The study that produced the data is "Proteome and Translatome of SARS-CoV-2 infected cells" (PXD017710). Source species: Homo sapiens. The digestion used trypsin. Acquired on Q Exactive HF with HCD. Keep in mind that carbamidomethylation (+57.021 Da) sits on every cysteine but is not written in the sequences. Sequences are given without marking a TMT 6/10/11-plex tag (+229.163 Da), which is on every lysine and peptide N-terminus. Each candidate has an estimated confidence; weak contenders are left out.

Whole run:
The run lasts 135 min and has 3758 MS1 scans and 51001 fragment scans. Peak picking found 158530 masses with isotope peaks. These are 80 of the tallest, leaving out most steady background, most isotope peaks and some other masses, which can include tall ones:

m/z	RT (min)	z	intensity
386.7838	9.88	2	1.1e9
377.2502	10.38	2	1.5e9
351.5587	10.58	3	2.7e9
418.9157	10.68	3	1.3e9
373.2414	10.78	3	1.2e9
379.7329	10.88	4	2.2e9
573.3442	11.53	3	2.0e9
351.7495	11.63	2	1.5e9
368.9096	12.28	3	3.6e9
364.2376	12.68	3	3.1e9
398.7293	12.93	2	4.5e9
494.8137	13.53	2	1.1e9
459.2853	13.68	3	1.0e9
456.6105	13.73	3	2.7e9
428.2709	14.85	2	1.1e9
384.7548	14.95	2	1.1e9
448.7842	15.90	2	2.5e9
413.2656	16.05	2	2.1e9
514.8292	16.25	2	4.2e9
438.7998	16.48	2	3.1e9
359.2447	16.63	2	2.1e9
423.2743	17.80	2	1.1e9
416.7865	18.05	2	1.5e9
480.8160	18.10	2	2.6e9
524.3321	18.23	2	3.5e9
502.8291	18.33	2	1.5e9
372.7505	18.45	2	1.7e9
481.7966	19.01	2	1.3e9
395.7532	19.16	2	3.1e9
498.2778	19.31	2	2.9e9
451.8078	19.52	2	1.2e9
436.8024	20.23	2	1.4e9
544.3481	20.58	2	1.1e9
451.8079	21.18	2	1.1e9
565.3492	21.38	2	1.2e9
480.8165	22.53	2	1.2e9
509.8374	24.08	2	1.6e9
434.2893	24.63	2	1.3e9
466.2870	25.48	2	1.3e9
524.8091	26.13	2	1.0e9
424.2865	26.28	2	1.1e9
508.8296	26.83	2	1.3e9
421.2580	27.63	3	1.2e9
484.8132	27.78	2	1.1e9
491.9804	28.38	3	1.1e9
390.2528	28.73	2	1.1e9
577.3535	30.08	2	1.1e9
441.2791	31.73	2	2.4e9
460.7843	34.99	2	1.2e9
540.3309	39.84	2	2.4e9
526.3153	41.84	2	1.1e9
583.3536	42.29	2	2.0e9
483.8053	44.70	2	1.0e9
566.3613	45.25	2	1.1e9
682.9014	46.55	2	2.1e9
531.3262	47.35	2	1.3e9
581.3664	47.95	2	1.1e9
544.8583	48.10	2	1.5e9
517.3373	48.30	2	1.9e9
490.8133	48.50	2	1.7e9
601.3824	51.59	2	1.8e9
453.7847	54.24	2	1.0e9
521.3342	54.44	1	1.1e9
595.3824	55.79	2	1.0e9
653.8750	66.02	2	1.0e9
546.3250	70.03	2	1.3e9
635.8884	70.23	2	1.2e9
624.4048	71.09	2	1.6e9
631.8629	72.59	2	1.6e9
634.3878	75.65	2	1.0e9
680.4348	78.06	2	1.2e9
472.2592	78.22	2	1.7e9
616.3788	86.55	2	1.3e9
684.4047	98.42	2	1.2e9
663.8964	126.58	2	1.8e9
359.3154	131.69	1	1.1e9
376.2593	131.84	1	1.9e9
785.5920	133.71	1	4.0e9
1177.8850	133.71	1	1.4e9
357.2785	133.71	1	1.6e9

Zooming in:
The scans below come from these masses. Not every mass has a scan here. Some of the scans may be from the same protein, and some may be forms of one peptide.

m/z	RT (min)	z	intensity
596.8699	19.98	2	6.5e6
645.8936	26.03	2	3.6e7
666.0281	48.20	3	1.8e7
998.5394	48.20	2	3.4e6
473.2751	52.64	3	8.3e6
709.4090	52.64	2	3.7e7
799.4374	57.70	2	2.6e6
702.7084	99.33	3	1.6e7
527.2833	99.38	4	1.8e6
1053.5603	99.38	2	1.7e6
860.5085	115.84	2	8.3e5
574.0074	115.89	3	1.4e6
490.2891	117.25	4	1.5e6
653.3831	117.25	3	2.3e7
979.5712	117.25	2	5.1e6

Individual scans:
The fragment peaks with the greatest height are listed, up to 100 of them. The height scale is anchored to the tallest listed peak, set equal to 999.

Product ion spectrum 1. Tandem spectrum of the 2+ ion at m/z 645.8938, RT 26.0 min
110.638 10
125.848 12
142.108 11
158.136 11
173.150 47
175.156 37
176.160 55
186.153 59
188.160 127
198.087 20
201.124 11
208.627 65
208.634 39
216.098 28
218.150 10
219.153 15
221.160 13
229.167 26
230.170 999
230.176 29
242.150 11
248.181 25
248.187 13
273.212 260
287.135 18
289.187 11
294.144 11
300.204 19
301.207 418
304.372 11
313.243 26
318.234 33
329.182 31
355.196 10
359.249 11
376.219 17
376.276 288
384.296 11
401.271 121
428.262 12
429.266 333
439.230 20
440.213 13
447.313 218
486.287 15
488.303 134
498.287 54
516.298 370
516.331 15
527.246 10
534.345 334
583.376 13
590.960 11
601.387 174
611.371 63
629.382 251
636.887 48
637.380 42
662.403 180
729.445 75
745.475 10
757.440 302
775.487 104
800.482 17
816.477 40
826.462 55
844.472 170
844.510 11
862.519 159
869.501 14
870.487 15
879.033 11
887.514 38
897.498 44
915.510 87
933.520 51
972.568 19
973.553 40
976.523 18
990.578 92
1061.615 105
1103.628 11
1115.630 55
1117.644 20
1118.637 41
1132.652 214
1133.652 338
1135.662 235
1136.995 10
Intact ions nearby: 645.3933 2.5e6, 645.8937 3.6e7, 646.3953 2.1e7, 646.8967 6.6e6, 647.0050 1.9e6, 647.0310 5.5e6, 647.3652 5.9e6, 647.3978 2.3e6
Top hit: AQSLQSAK
Probability correct: 0.99
Fragment ions: 198.087: internal QS-H2O, 201.124: internal SL, 216.098: internal QS, 230.170: tag ion, 242.150: internal LQ, 273.212: a1, 287.135: internal QSA, 301.207: b1, 329.182: internal QSL, 359.249: y1-NH3, 376.276: y1, 401.271: a2, 429.266: b2, 447.313: y2, 488.303: a3, 498.287: b3-H2O, 516.298: b3, 516.331: y3-H2O, 534.345: y3, 601.387: a4, 611.371: b4-H2O, 629.382: b4, 636.887: parent-H2O(2+), 637.380: parent-NH3(2+), 662.403: y4, 729.445: a5, 757.440: b5, 775.487: y5, 816.477: a6, 826.462: b6-H2O, 844.472: b6, 844.510: y6-H2O, 862.519: y6, 887.514: a7, 897.498: b7-H2O, 915.510: b7, 972.568: y7-H2O, 973.553: y7-NH3, 990.578: y7

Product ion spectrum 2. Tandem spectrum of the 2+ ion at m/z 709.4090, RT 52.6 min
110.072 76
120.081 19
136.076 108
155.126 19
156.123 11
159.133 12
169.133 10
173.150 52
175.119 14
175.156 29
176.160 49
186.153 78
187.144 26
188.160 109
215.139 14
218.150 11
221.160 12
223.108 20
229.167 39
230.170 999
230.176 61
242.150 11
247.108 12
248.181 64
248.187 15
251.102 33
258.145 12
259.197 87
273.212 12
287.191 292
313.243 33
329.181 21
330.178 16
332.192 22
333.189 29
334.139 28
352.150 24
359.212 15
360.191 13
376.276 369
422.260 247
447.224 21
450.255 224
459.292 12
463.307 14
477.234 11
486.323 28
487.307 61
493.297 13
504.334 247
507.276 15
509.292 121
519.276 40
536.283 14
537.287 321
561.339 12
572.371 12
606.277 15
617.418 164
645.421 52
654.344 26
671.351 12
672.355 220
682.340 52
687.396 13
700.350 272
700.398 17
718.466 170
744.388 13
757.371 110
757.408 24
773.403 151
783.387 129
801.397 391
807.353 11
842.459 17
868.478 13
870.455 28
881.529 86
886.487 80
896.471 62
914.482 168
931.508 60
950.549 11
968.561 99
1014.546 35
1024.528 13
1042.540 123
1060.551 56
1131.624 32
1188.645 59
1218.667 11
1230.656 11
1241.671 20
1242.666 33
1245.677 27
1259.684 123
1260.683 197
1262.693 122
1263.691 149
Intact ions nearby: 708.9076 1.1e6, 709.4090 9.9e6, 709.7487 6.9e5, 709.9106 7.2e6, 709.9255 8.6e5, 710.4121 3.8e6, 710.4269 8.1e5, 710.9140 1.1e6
Top hit: GYSYTLQK
Probability correct: 0.99
Fragment ions: 136.076: imm(Y), 187.144: internal TL-CO, 215.139: internal TL, 223.108: internal YS-CO, 230.170: tag ion, 242.150: internal LQ, 251.102: internal YS, 259.197: a1, 287.191: b1, 334.139: internal SYT-H2O, 352.150: internal SYT, 376.276: y1, 422.260: a2, 450.255: b2, 486.323: y2-H2O, 487.307: y2-NH3, 504.334: y2, 509.292: a3, 519.276: b3-H2O, 537.287: b3, 617.418: y3, 672.355: a4, 682.340: b4-H2O, 700.350: b4, 700.398: parent-H2O(2+), 718.466: y4, 773.403: a5, 783.387: b5-H2O, 801.397: b5, 881.529: y5, 886.487: a6, 896.471: b6-H2O, 914.482: b6, 950.549: y6-H2O, 968.561: y6, 1014.546: a7, 1024.528: b7-H2O, 1042.540: b7, 1131.624: y7

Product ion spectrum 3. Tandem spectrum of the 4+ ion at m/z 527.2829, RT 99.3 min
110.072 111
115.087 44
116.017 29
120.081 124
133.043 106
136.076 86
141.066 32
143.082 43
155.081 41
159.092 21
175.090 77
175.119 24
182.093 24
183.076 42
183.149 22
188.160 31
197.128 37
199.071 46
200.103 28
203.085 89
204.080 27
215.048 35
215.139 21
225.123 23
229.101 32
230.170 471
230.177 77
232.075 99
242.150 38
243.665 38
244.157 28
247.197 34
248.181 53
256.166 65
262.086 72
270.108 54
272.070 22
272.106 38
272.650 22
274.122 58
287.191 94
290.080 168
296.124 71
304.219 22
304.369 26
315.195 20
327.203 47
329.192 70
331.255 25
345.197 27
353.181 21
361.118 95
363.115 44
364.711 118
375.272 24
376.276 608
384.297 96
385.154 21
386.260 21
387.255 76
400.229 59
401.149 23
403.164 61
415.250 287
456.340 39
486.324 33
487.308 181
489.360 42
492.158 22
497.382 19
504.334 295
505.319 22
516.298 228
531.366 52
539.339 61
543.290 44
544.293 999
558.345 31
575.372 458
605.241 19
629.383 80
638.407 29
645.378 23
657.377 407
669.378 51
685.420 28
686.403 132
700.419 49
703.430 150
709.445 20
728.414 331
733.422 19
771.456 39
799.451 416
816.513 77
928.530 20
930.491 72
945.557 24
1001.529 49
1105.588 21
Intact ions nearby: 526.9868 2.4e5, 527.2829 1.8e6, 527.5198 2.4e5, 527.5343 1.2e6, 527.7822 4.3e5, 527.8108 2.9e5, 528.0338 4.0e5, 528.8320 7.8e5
Top hit: GQELAAMACELQAQK
Probability correct: 0.99
Fragment ions: 115.087: internal AA-CO, 133.043: imm(C(cam)), 143.082: internal AA, 175.090: internal AM-CO, 200.103: internal QA, 203.085: internal AM, 204.080: internal AC-CO, 230.170: tag ion, 232.075: internal AC, 242.150: internal LQ, 244.157: y2-NH3(2+), 256.166: internal LAA, 262.086: internal CE-CO, 272.070: internal CE-H2O, 274.122: internal AAM, 287.191: b1, 290.080: internal CE, 361.118: internal ACE, 363.115: internal MAC, 376.276: y1, 385.154: internal CEL-H2O, 387.255: a2, 403.164: internal CEL, 415.250: b2, 486.324: y2-H2O, 487.308: y2-NH3, 492.158: internal MACE, 504.334: y2, 516.298: a3, 544.293: b3, 558.345: y3-NH3, 575.372: y3, 629.383: a4, 657.377: b4, 685.420: y4-H2O, 686.403: y4-NH3, 700.419: a5, 703.430: y4, 728.414: b5, 771.456: a6, 799.451: b6, 816.513: y5, 928.530: y6-NH3, 930.491: b7, 945.557: y6, 1001.529: b8, 1105.588: y7

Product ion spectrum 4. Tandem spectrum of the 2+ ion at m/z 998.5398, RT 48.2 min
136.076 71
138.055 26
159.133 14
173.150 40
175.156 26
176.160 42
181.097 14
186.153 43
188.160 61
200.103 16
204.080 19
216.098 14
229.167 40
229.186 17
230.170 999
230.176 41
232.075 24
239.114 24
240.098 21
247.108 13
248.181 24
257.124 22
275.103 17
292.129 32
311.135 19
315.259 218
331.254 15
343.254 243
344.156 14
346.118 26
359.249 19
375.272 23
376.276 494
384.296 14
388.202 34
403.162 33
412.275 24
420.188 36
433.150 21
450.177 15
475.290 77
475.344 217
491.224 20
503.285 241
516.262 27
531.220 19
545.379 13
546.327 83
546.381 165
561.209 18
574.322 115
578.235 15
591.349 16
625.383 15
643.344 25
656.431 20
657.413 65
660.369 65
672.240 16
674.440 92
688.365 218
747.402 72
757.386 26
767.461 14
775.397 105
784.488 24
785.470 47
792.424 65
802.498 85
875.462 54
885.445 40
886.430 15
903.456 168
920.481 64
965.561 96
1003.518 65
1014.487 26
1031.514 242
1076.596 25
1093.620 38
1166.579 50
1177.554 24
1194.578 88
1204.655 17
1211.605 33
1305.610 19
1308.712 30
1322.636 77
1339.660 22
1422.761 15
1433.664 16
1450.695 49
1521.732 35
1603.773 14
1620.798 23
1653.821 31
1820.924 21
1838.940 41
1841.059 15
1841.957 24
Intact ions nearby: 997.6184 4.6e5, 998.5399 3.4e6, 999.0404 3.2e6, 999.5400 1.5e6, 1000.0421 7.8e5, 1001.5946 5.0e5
Top hit: ICANSQQYQQAVK
Probability correct: 0.99
Fragment ions: 136.076: imm(Y), 200.103: internal QA, 204.080: internal CA-CO, 216.098: internal SQ, 230.170: tag ion, 232.075: internal CA, 257.124: internal QQ, 292.129: internal QY, 315.259: a1, 343.254: b1, 344.156: internal SQQ, 346.118: internal CAN, 359.249: y1-NH3, 376.276: y1, 420.188: internal QQY, 433.150: internal CANS, 475.290: a2, 475.344: y2, 491.224: internal YQQA, 503.285: b2, 546.327: a3, 546.381: y3, 574.322: b3, 656.431: y4-H2O, 657.413: y4-NH3, 660.369: a4, 674.440: y4, 688.365: b4, 747.402: y11(2+), 757.386: b5-H2O, 775.397: b5, 785.470: y5-NH3, 802.498: y5, 875.462: a6, 885.445: b6-H2O, 886.430: b6-NH3, 903.456: b6, 965.561: y6, 1003.518: a7, 1014.487: b7-NH3, 1031.514: b7, 1076.596: y7-NH3, 1093.620: y7, 1166.579: a8, 1177.554: b8-NH3, 1194.578: b8, 1204.655: y8-NH3, 1305.610: b9-NH3, 1308.712: y9, 1322.636: b9, 1422.761: y10, 1433.664: b10-NH3, 1450.695: b10, 1521.732: b11, 1603.773: b12-NH3, 1620.798: b12, 1653.821: y12

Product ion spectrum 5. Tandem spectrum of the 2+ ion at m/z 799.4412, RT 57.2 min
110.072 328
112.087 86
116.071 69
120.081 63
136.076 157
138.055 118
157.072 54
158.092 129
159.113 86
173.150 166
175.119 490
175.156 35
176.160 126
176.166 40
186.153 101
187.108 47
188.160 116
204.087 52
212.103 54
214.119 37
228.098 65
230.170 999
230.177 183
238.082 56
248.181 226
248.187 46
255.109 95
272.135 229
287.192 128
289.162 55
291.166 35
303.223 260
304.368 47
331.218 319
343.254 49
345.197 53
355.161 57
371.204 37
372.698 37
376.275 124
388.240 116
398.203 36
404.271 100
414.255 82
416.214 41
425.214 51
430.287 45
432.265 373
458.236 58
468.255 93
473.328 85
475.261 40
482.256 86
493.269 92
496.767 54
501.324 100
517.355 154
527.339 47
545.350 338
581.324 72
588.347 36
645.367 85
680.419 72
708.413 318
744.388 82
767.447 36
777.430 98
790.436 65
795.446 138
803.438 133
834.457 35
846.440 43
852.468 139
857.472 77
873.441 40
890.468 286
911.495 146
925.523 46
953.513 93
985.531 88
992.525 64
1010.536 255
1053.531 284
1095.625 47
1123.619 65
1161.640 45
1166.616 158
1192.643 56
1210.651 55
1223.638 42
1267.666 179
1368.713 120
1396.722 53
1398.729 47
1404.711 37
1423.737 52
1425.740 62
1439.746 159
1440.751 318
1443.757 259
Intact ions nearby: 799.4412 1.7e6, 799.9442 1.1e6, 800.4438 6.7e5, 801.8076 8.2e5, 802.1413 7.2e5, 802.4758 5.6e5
Top hit: TTLYSGTGLSVNR
Probability correct: 0.99
Fragment ions: 112.087: imm(R-NH3), 136.076: imm(Y), 158.092: y1-NH3, 159.113: internal SV-CO, 175.119: y1, 187.108: internal SV, 214.119: internal VN, 230.170: tag ion, 272.135: y2-NH3, 289.162: y2, 303.223: a1, 331.218: b1, 371.204: y3-NH3, 404.271: a2, 414.255: b2-H2O, 432.265: b2, 458.236: y4-NH3, 475.261: y4, 517.355: a3, 527.339: b3-H2O, 545.350: b3, 588.347: y5, 645.367: y6, 680.419: a4, 708.413: b4, 767.447: a5, 777.430: b5-H2O, 790.436: parent-H2O(2+), 795.446: b5, 803.438: y8, 834.457: b6-H2O, 852.468: b6, 873.441: y9-NH3, 890.468: y9, 925.523: a7, 953.513: b7, 992.525: b8-H2O, 1010.536: b8, 1053.531: y10, 1095.625: a9, 1123.619: b9, 1166.616: y11, 1192.643: b10-H2O, 1210.651: b10, 1267.666: y12

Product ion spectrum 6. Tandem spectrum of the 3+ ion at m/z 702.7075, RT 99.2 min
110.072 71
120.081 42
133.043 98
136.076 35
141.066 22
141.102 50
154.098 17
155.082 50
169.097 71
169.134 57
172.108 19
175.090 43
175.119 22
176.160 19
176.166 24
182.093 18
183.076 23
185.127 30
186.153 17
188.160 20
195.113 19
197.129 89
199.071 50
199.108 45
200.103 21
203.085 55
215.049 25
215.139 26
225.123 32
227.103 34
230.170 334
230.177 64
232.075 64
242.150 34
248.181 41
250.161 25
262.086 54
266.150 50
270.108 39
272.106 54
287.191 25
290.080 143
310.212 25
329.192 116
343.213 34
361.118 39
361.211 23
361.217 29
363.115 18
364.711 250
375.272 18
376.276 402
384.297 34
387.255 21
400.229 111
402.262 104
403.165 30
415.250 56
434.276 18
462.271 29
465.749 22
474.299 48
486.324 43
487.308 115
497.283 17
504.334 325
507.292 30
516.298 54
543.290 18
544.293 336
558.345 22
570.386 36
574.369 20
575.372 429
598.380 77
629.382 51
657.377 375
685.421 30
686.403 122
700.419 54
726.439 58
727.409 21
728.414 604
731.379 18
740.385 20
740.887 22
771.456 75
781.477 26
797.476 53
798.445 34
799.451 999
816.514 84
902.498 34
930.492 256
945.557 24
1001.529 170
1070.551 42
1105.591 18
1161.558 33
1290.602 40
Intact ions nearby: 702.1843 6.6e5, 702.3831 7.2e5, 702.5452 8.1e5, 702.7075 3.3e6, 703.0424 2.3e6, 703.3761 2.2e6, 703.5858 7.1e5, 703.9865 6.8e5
Same neutral mass as scan 3, in a different charge state and at about the same time. Recurring here: scan 3's b7, b8, y1, y2, y3, y5, y6 and y7.
Top hit: GQELAAMACELQAQK
Probability correct: 0.99
Fragment ions: 133.043: imm(C(cam)), 172.108: internal QA-CO, 175.090: internal AM-CO, 185.127: internal LA, 200.103: internal QA, 203.085: internal AM, 230.170: tag ion, 232.075: internal AC, 242.150: internal LQ, 262.086: internal CE-CO, 287.191: b1, 290.080: internal CE, 361.118: internal ACE, 363.115: internal MAC, 376.276: y1, 387.255: a2, 403.165: internal CEL, 415.250: b2, 486.324: y2-H2O, 487.308: y2-NH3, 504.334: y2, 516.298: a3, 544.293: b3, 558.345: y3-NH3, 575.372: y3, 629.382: a4, 657.377: b4, 685.421: y4-H2O, 686.403: y4-NH3, 700.419: a5, 728.414: b5, 771.456: a6, 799.451: b6, 816.514: y5, 902.498: a7, 930.492: b7, 945.557: y6, 1001.529: b8, 1105.591: y7, 1161.558: b9, 1290.602: b10

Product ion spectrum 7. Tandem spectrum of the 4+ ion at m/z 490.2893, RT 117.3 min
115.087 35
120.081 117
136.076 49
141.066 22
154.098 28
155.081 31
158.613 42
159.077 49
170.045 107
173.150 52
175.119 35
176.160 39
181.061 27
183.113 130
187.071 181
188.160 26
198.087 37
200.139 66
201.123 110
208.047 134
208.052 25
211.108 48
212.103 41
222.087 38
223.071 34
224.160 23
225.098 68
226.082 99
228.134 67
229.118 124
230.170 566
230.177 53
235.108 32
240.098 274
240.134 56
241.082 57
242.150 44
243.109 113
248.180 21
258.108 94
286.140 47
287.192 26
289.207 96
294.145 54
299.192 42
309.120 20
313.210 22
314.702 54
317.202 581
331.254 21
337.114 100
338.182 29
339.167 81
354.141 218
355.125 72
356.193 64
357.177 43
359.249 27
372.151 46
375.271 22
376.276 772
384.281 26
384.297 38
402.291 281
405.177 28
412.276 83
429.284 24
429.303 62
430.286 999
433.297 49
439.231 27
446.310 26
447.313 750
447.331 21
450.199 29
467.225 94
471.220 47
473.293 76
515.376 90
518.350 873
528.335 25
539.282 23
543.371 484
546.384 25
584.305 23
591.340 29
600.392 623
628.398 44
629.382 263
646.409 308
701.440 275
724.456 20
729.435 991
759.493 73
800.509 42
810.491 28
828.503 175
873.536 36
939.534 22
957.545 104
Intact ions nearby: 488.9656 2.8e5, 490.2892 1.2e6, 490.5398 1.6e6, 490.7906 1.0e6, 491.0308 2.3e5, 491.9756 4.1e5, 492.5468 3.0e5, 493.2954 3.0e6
Top hit: SLLGEVEQNLQAAK
Probability correct: 0.99
Fragment ions: 159.077: internal GE-CO, 187.071: internal GE, 200.139: internal NL-CO, 201.123: internal EV-CO, 211.108: internal EV-H2O, 224.160: y2(2+), 228.134: internal NL, 229.118: internal EV, 230.170: tag ion, 240.098: internal EQ-H2O, 242.150: internal LQ, 243.109: internal QN, 258.108: internal EQ, 286.140: internal GEV, 289.207: a1, 317.202: b1, 339.167: internal VEQ-H2O, 354.141: internal EQN-H2O, 356.193: internal QNL, 357.177: internal VEQ, 359.249: y1-NH3, 372.151: internal EQN, 376.276: y1, 402.291: a2, 412.276: b2-H2O, 429.303: y2-H2O, 430.286: b2, 447.313: y2, 471.220: internal VEQN, 515.376: a3, 518.350: y3, 543.371: b3, 600.392: b4, 628.398: y4-H2O, 629.382: y4-NH3, 646.409: y4, 701.440: a5, 729.435: b5, 759.493: y5, 800.509: a6, 810.491: b6-H2O, 828.503: b6, 873.536: y6, 939.534: b7-H2O, 957.545: b7

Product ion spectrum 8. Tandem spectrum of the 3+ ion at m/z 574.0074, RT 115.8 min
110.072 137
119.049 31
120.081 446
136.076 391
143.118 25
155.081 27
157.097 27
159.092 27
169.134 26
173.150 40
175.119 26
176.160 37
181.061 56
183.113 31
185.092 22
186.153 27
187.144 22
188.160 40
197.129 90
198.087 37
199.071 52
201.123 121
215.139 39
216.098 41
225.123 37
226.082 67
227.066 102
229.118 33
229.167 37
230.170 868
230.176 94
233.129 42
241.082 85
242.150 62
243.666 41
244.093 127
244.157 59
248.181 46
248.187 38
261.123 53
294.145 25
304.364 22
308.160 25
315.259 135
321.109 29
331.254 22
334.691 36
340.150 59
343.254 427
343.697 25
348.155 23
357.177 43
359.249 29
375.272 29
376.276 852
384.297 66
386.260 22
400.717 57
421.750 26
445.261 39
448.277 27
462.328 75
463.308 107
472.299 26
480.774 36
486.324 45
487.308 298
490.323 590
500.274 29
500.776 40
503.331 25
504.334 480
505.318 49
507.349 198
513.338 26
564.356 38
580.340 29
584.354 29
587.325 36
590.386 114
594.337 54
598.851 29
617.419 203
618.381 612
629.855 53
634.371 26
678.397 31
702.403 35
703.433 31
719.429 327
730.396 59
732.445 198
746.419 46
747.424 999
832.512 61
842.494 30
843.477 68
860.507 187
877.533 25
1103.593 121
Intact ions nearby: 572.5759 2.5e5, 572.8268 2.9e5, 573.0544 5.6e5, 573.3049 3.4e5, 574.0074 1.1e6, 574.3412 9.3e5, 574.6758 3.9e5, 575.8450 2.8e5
Top hit: LFQELQDLQK
Probability correct: 0.99
Fragment ions: 120.081: imm(F), 201.123: internal DL-CO, 216.098: internal QD-CO, 229.118: internal DL, 230.170: tag ion, 242.150: internal LQ, 244.093: internal QD, 244.157: y2-NH3(2+), 315.259: a1, 343.254: b1, 357.177: internal LQD, 359.249: y1-NH3, 376.276: y1, 421.750: y5-H2O(2+), 462.328: a2, 486.324: y2-H2O, 487.308: y2-NH3, 490.323: b2, 504.334: y2, 590.386: a3, 617.419: y3, 618.381: b3, 719.429: a4, 730.396: b4-NH3, 732.445: y4, 747.424: b4, 832.512: a5, 842.494: b5-H2O, 843.477: b5-NH3, 860.507: b5, 1103.593: b7

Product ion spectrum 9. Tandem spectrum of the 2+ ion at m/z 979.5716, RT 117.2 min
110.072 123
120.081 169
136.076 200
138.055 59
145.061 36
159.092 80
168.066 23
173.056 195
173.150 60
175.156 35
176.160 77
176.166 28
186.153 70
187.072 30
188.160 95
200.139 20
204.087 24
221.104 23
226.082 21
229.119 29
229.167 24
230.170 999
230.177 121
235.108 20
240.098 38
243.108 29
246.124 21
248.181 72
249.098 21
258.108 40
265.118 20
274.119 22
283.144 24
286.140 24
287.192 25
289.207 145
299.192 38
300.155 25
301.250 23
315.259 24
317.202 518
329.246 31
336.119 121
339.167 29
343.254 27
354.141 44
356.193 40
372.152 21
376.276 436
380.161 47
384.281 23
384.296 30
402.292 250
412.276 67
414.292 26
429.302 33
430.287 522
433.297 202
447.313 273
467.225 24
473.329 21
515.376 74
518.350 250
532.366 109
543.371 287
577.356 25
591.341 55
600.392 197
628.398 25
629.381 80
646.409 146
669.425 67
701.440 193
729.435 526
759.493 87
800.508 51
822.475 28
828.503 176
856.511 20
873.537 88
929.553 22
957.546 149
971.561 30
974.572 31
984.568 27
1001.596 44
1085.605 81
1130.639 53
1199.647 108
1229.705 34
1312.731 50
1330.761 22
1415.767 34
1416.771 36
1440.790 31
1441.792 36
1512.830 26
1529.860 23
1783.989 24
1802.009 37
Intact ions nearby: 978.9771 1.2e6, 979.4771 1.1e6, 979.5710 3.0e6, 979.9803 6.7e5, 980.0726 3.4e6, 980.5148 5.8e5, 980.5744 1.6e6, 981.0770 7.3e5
The same neutral mass as scan 7, in a different charge state and at about the same time. Recurring here: that scan's b6, b7, y1, y2, y3, y4, y5 and y6.
Top hit: SLLGEVEQNLQAAK
Probability correct: 0.99
Fragment ions: 187.072: internal GE, 229.119: internal EV, 230.170: tag ion, 240.098: internal EQ-H2O, 243.108: internal QN, 258.108: internal EQ, 286.140: internal GEV, 289.207: a1, 300.155: internal LGE, 317.202: b1, 354.141: internal EQN-H2O, 356.193: internal QNL, 372.152: internal EQN, 376.276: y1, 402.292: a2, 412.276: b2-H2O, 429.302: y2-H2O, 430.287: b2, 447.313: y2, 515.376: a3, 518.350: y3, 543.371: b3, 600.392: b4, 628.398: y4-H2O, 629.381: y4-NH3, 646.409: y4, 701.440: a5, 729.435: b5, 759.493: y5, 800.508: a6, 828.503: b6, 856.511: y6-NH3, 873.537: y6, 929.553: a7, 957.546: b7, 984.568: y7-NH3, 1001.596: y7, 1085.605: b8, 1130.639: y8, 1199.647: b9, 1229.705: y9, 1312.731: b10, 1415.767: y11, 1416.771: y11 M+1, 1440.790: b11, 1441.792: b11 M+1

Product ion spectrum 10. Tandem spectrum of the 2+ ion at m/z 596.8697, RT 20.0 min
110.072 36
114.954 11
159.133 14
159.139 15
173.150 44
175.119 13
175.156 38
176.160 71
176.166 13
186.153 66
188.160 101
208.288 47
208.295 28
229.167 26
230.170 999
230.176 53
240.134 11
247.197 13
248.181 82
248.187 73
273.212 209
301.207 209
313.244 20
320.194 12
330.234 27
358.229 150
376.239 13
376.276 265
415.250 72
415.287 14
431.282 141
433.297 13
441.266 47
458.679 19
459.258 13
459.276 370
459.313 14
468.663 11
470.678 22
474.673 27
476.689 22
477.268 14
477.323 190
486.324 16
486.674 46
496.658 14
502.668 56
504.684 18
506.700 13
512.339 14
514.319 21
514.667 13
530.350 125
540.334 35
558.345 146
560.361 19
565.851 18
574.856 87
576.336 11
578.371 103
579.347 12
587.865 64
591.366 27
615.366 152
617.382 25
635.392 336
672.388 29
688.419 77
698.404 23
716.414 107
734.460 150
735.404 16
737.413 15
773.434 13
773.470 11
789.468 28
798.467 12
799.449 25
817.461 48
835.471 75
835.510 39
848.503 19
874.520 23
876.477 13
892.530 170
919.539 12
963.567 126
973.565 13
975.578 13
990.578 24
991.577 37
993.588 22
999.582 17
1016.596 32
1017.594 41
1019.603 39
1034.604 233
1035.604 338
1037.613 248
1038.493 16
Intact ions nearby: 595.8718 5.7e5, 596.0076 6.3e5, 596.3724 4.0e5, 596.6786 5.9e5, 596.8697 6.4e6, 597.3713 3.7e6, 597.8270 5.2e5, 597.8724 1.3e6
Top hit: AGTVGTTK
Probability correct: 0.99
Fragment ions: 230.170: tag ion, 273.212: a1, 301.207: b1, 330.234: a2, 358.229: b2, 376.276: y1, 431.282: a3, 441.266: b3-H2O, 459.276: b3, 459.313: y2-H2O, 477.323: y2, 530.350: a4, 540.334: b4-H2O, 558.345: b4, 560.361: y3-H2O, 578.371: y3, 587.865: parent-H2O(2+), 615.366: b5, 617.382: y4-H2O, 635.392: y4, 688.419: a6, 698.404: b6-H2O, 716.414: b6, 734.460: y5, 789.468: a7, 799.449: b7-H2O, 817.461: b7, 835.510: y6, 874.520: y7-H2O, 892.530: y7

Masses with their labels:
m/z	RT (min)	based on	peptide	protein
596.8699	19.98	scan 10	AGTVGTTK	PHACTR2
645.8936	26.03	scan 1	AQSLQSAK	PPL
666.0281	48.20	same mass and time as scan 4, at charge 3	ICANSQQYQQAVK	PPL
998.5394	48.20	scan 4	ICANSQQYQQAVK	PPL
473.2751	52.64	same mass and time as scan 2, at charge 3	GYSYTLQK	PPL
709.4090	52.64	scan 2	GYSYTLQK	PPL
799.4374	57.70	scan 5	TTLYSGTGLSVNR	PHACTR2
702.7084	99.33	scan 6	GQELAAMACELQAQK	PPL
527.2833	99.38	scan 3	GQELAAMACELQAQK	PPL
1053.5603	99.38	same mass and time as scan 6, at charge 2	GQELAAMACELQAQK	PPL
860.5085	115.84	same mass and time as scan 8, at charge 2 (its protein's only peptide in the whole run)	LFQELQDLQK	ARHGEF10L (rests on one peptide)
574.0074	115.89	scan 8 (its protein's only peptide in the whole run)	LFQELQDLQK	ARHGEF10L (rests on one peptide)
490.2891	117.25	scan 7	SLLGEVEQNLQAAK	PPL
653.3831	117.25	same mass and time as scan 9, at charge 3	SLLGEVEQNLQAAK	PPL
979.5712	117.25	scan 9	SLLGEVEQNLQAAK	PPL

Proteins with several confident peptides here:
- Scans 1, 2, 3, 4, 6, 7 and 9: 5 peptides of Periplakin (PPL, O60437). These scans cover residues 420-427, 652-680, 722-729 and 787-799 of its 1756 residues.
- Scans 5 and 10: 2 peptides of Phosphatase and actin regulator 2 (PHACTR2, O75167). These scans cover residues 258-265 and 383-395 of its 634 residues.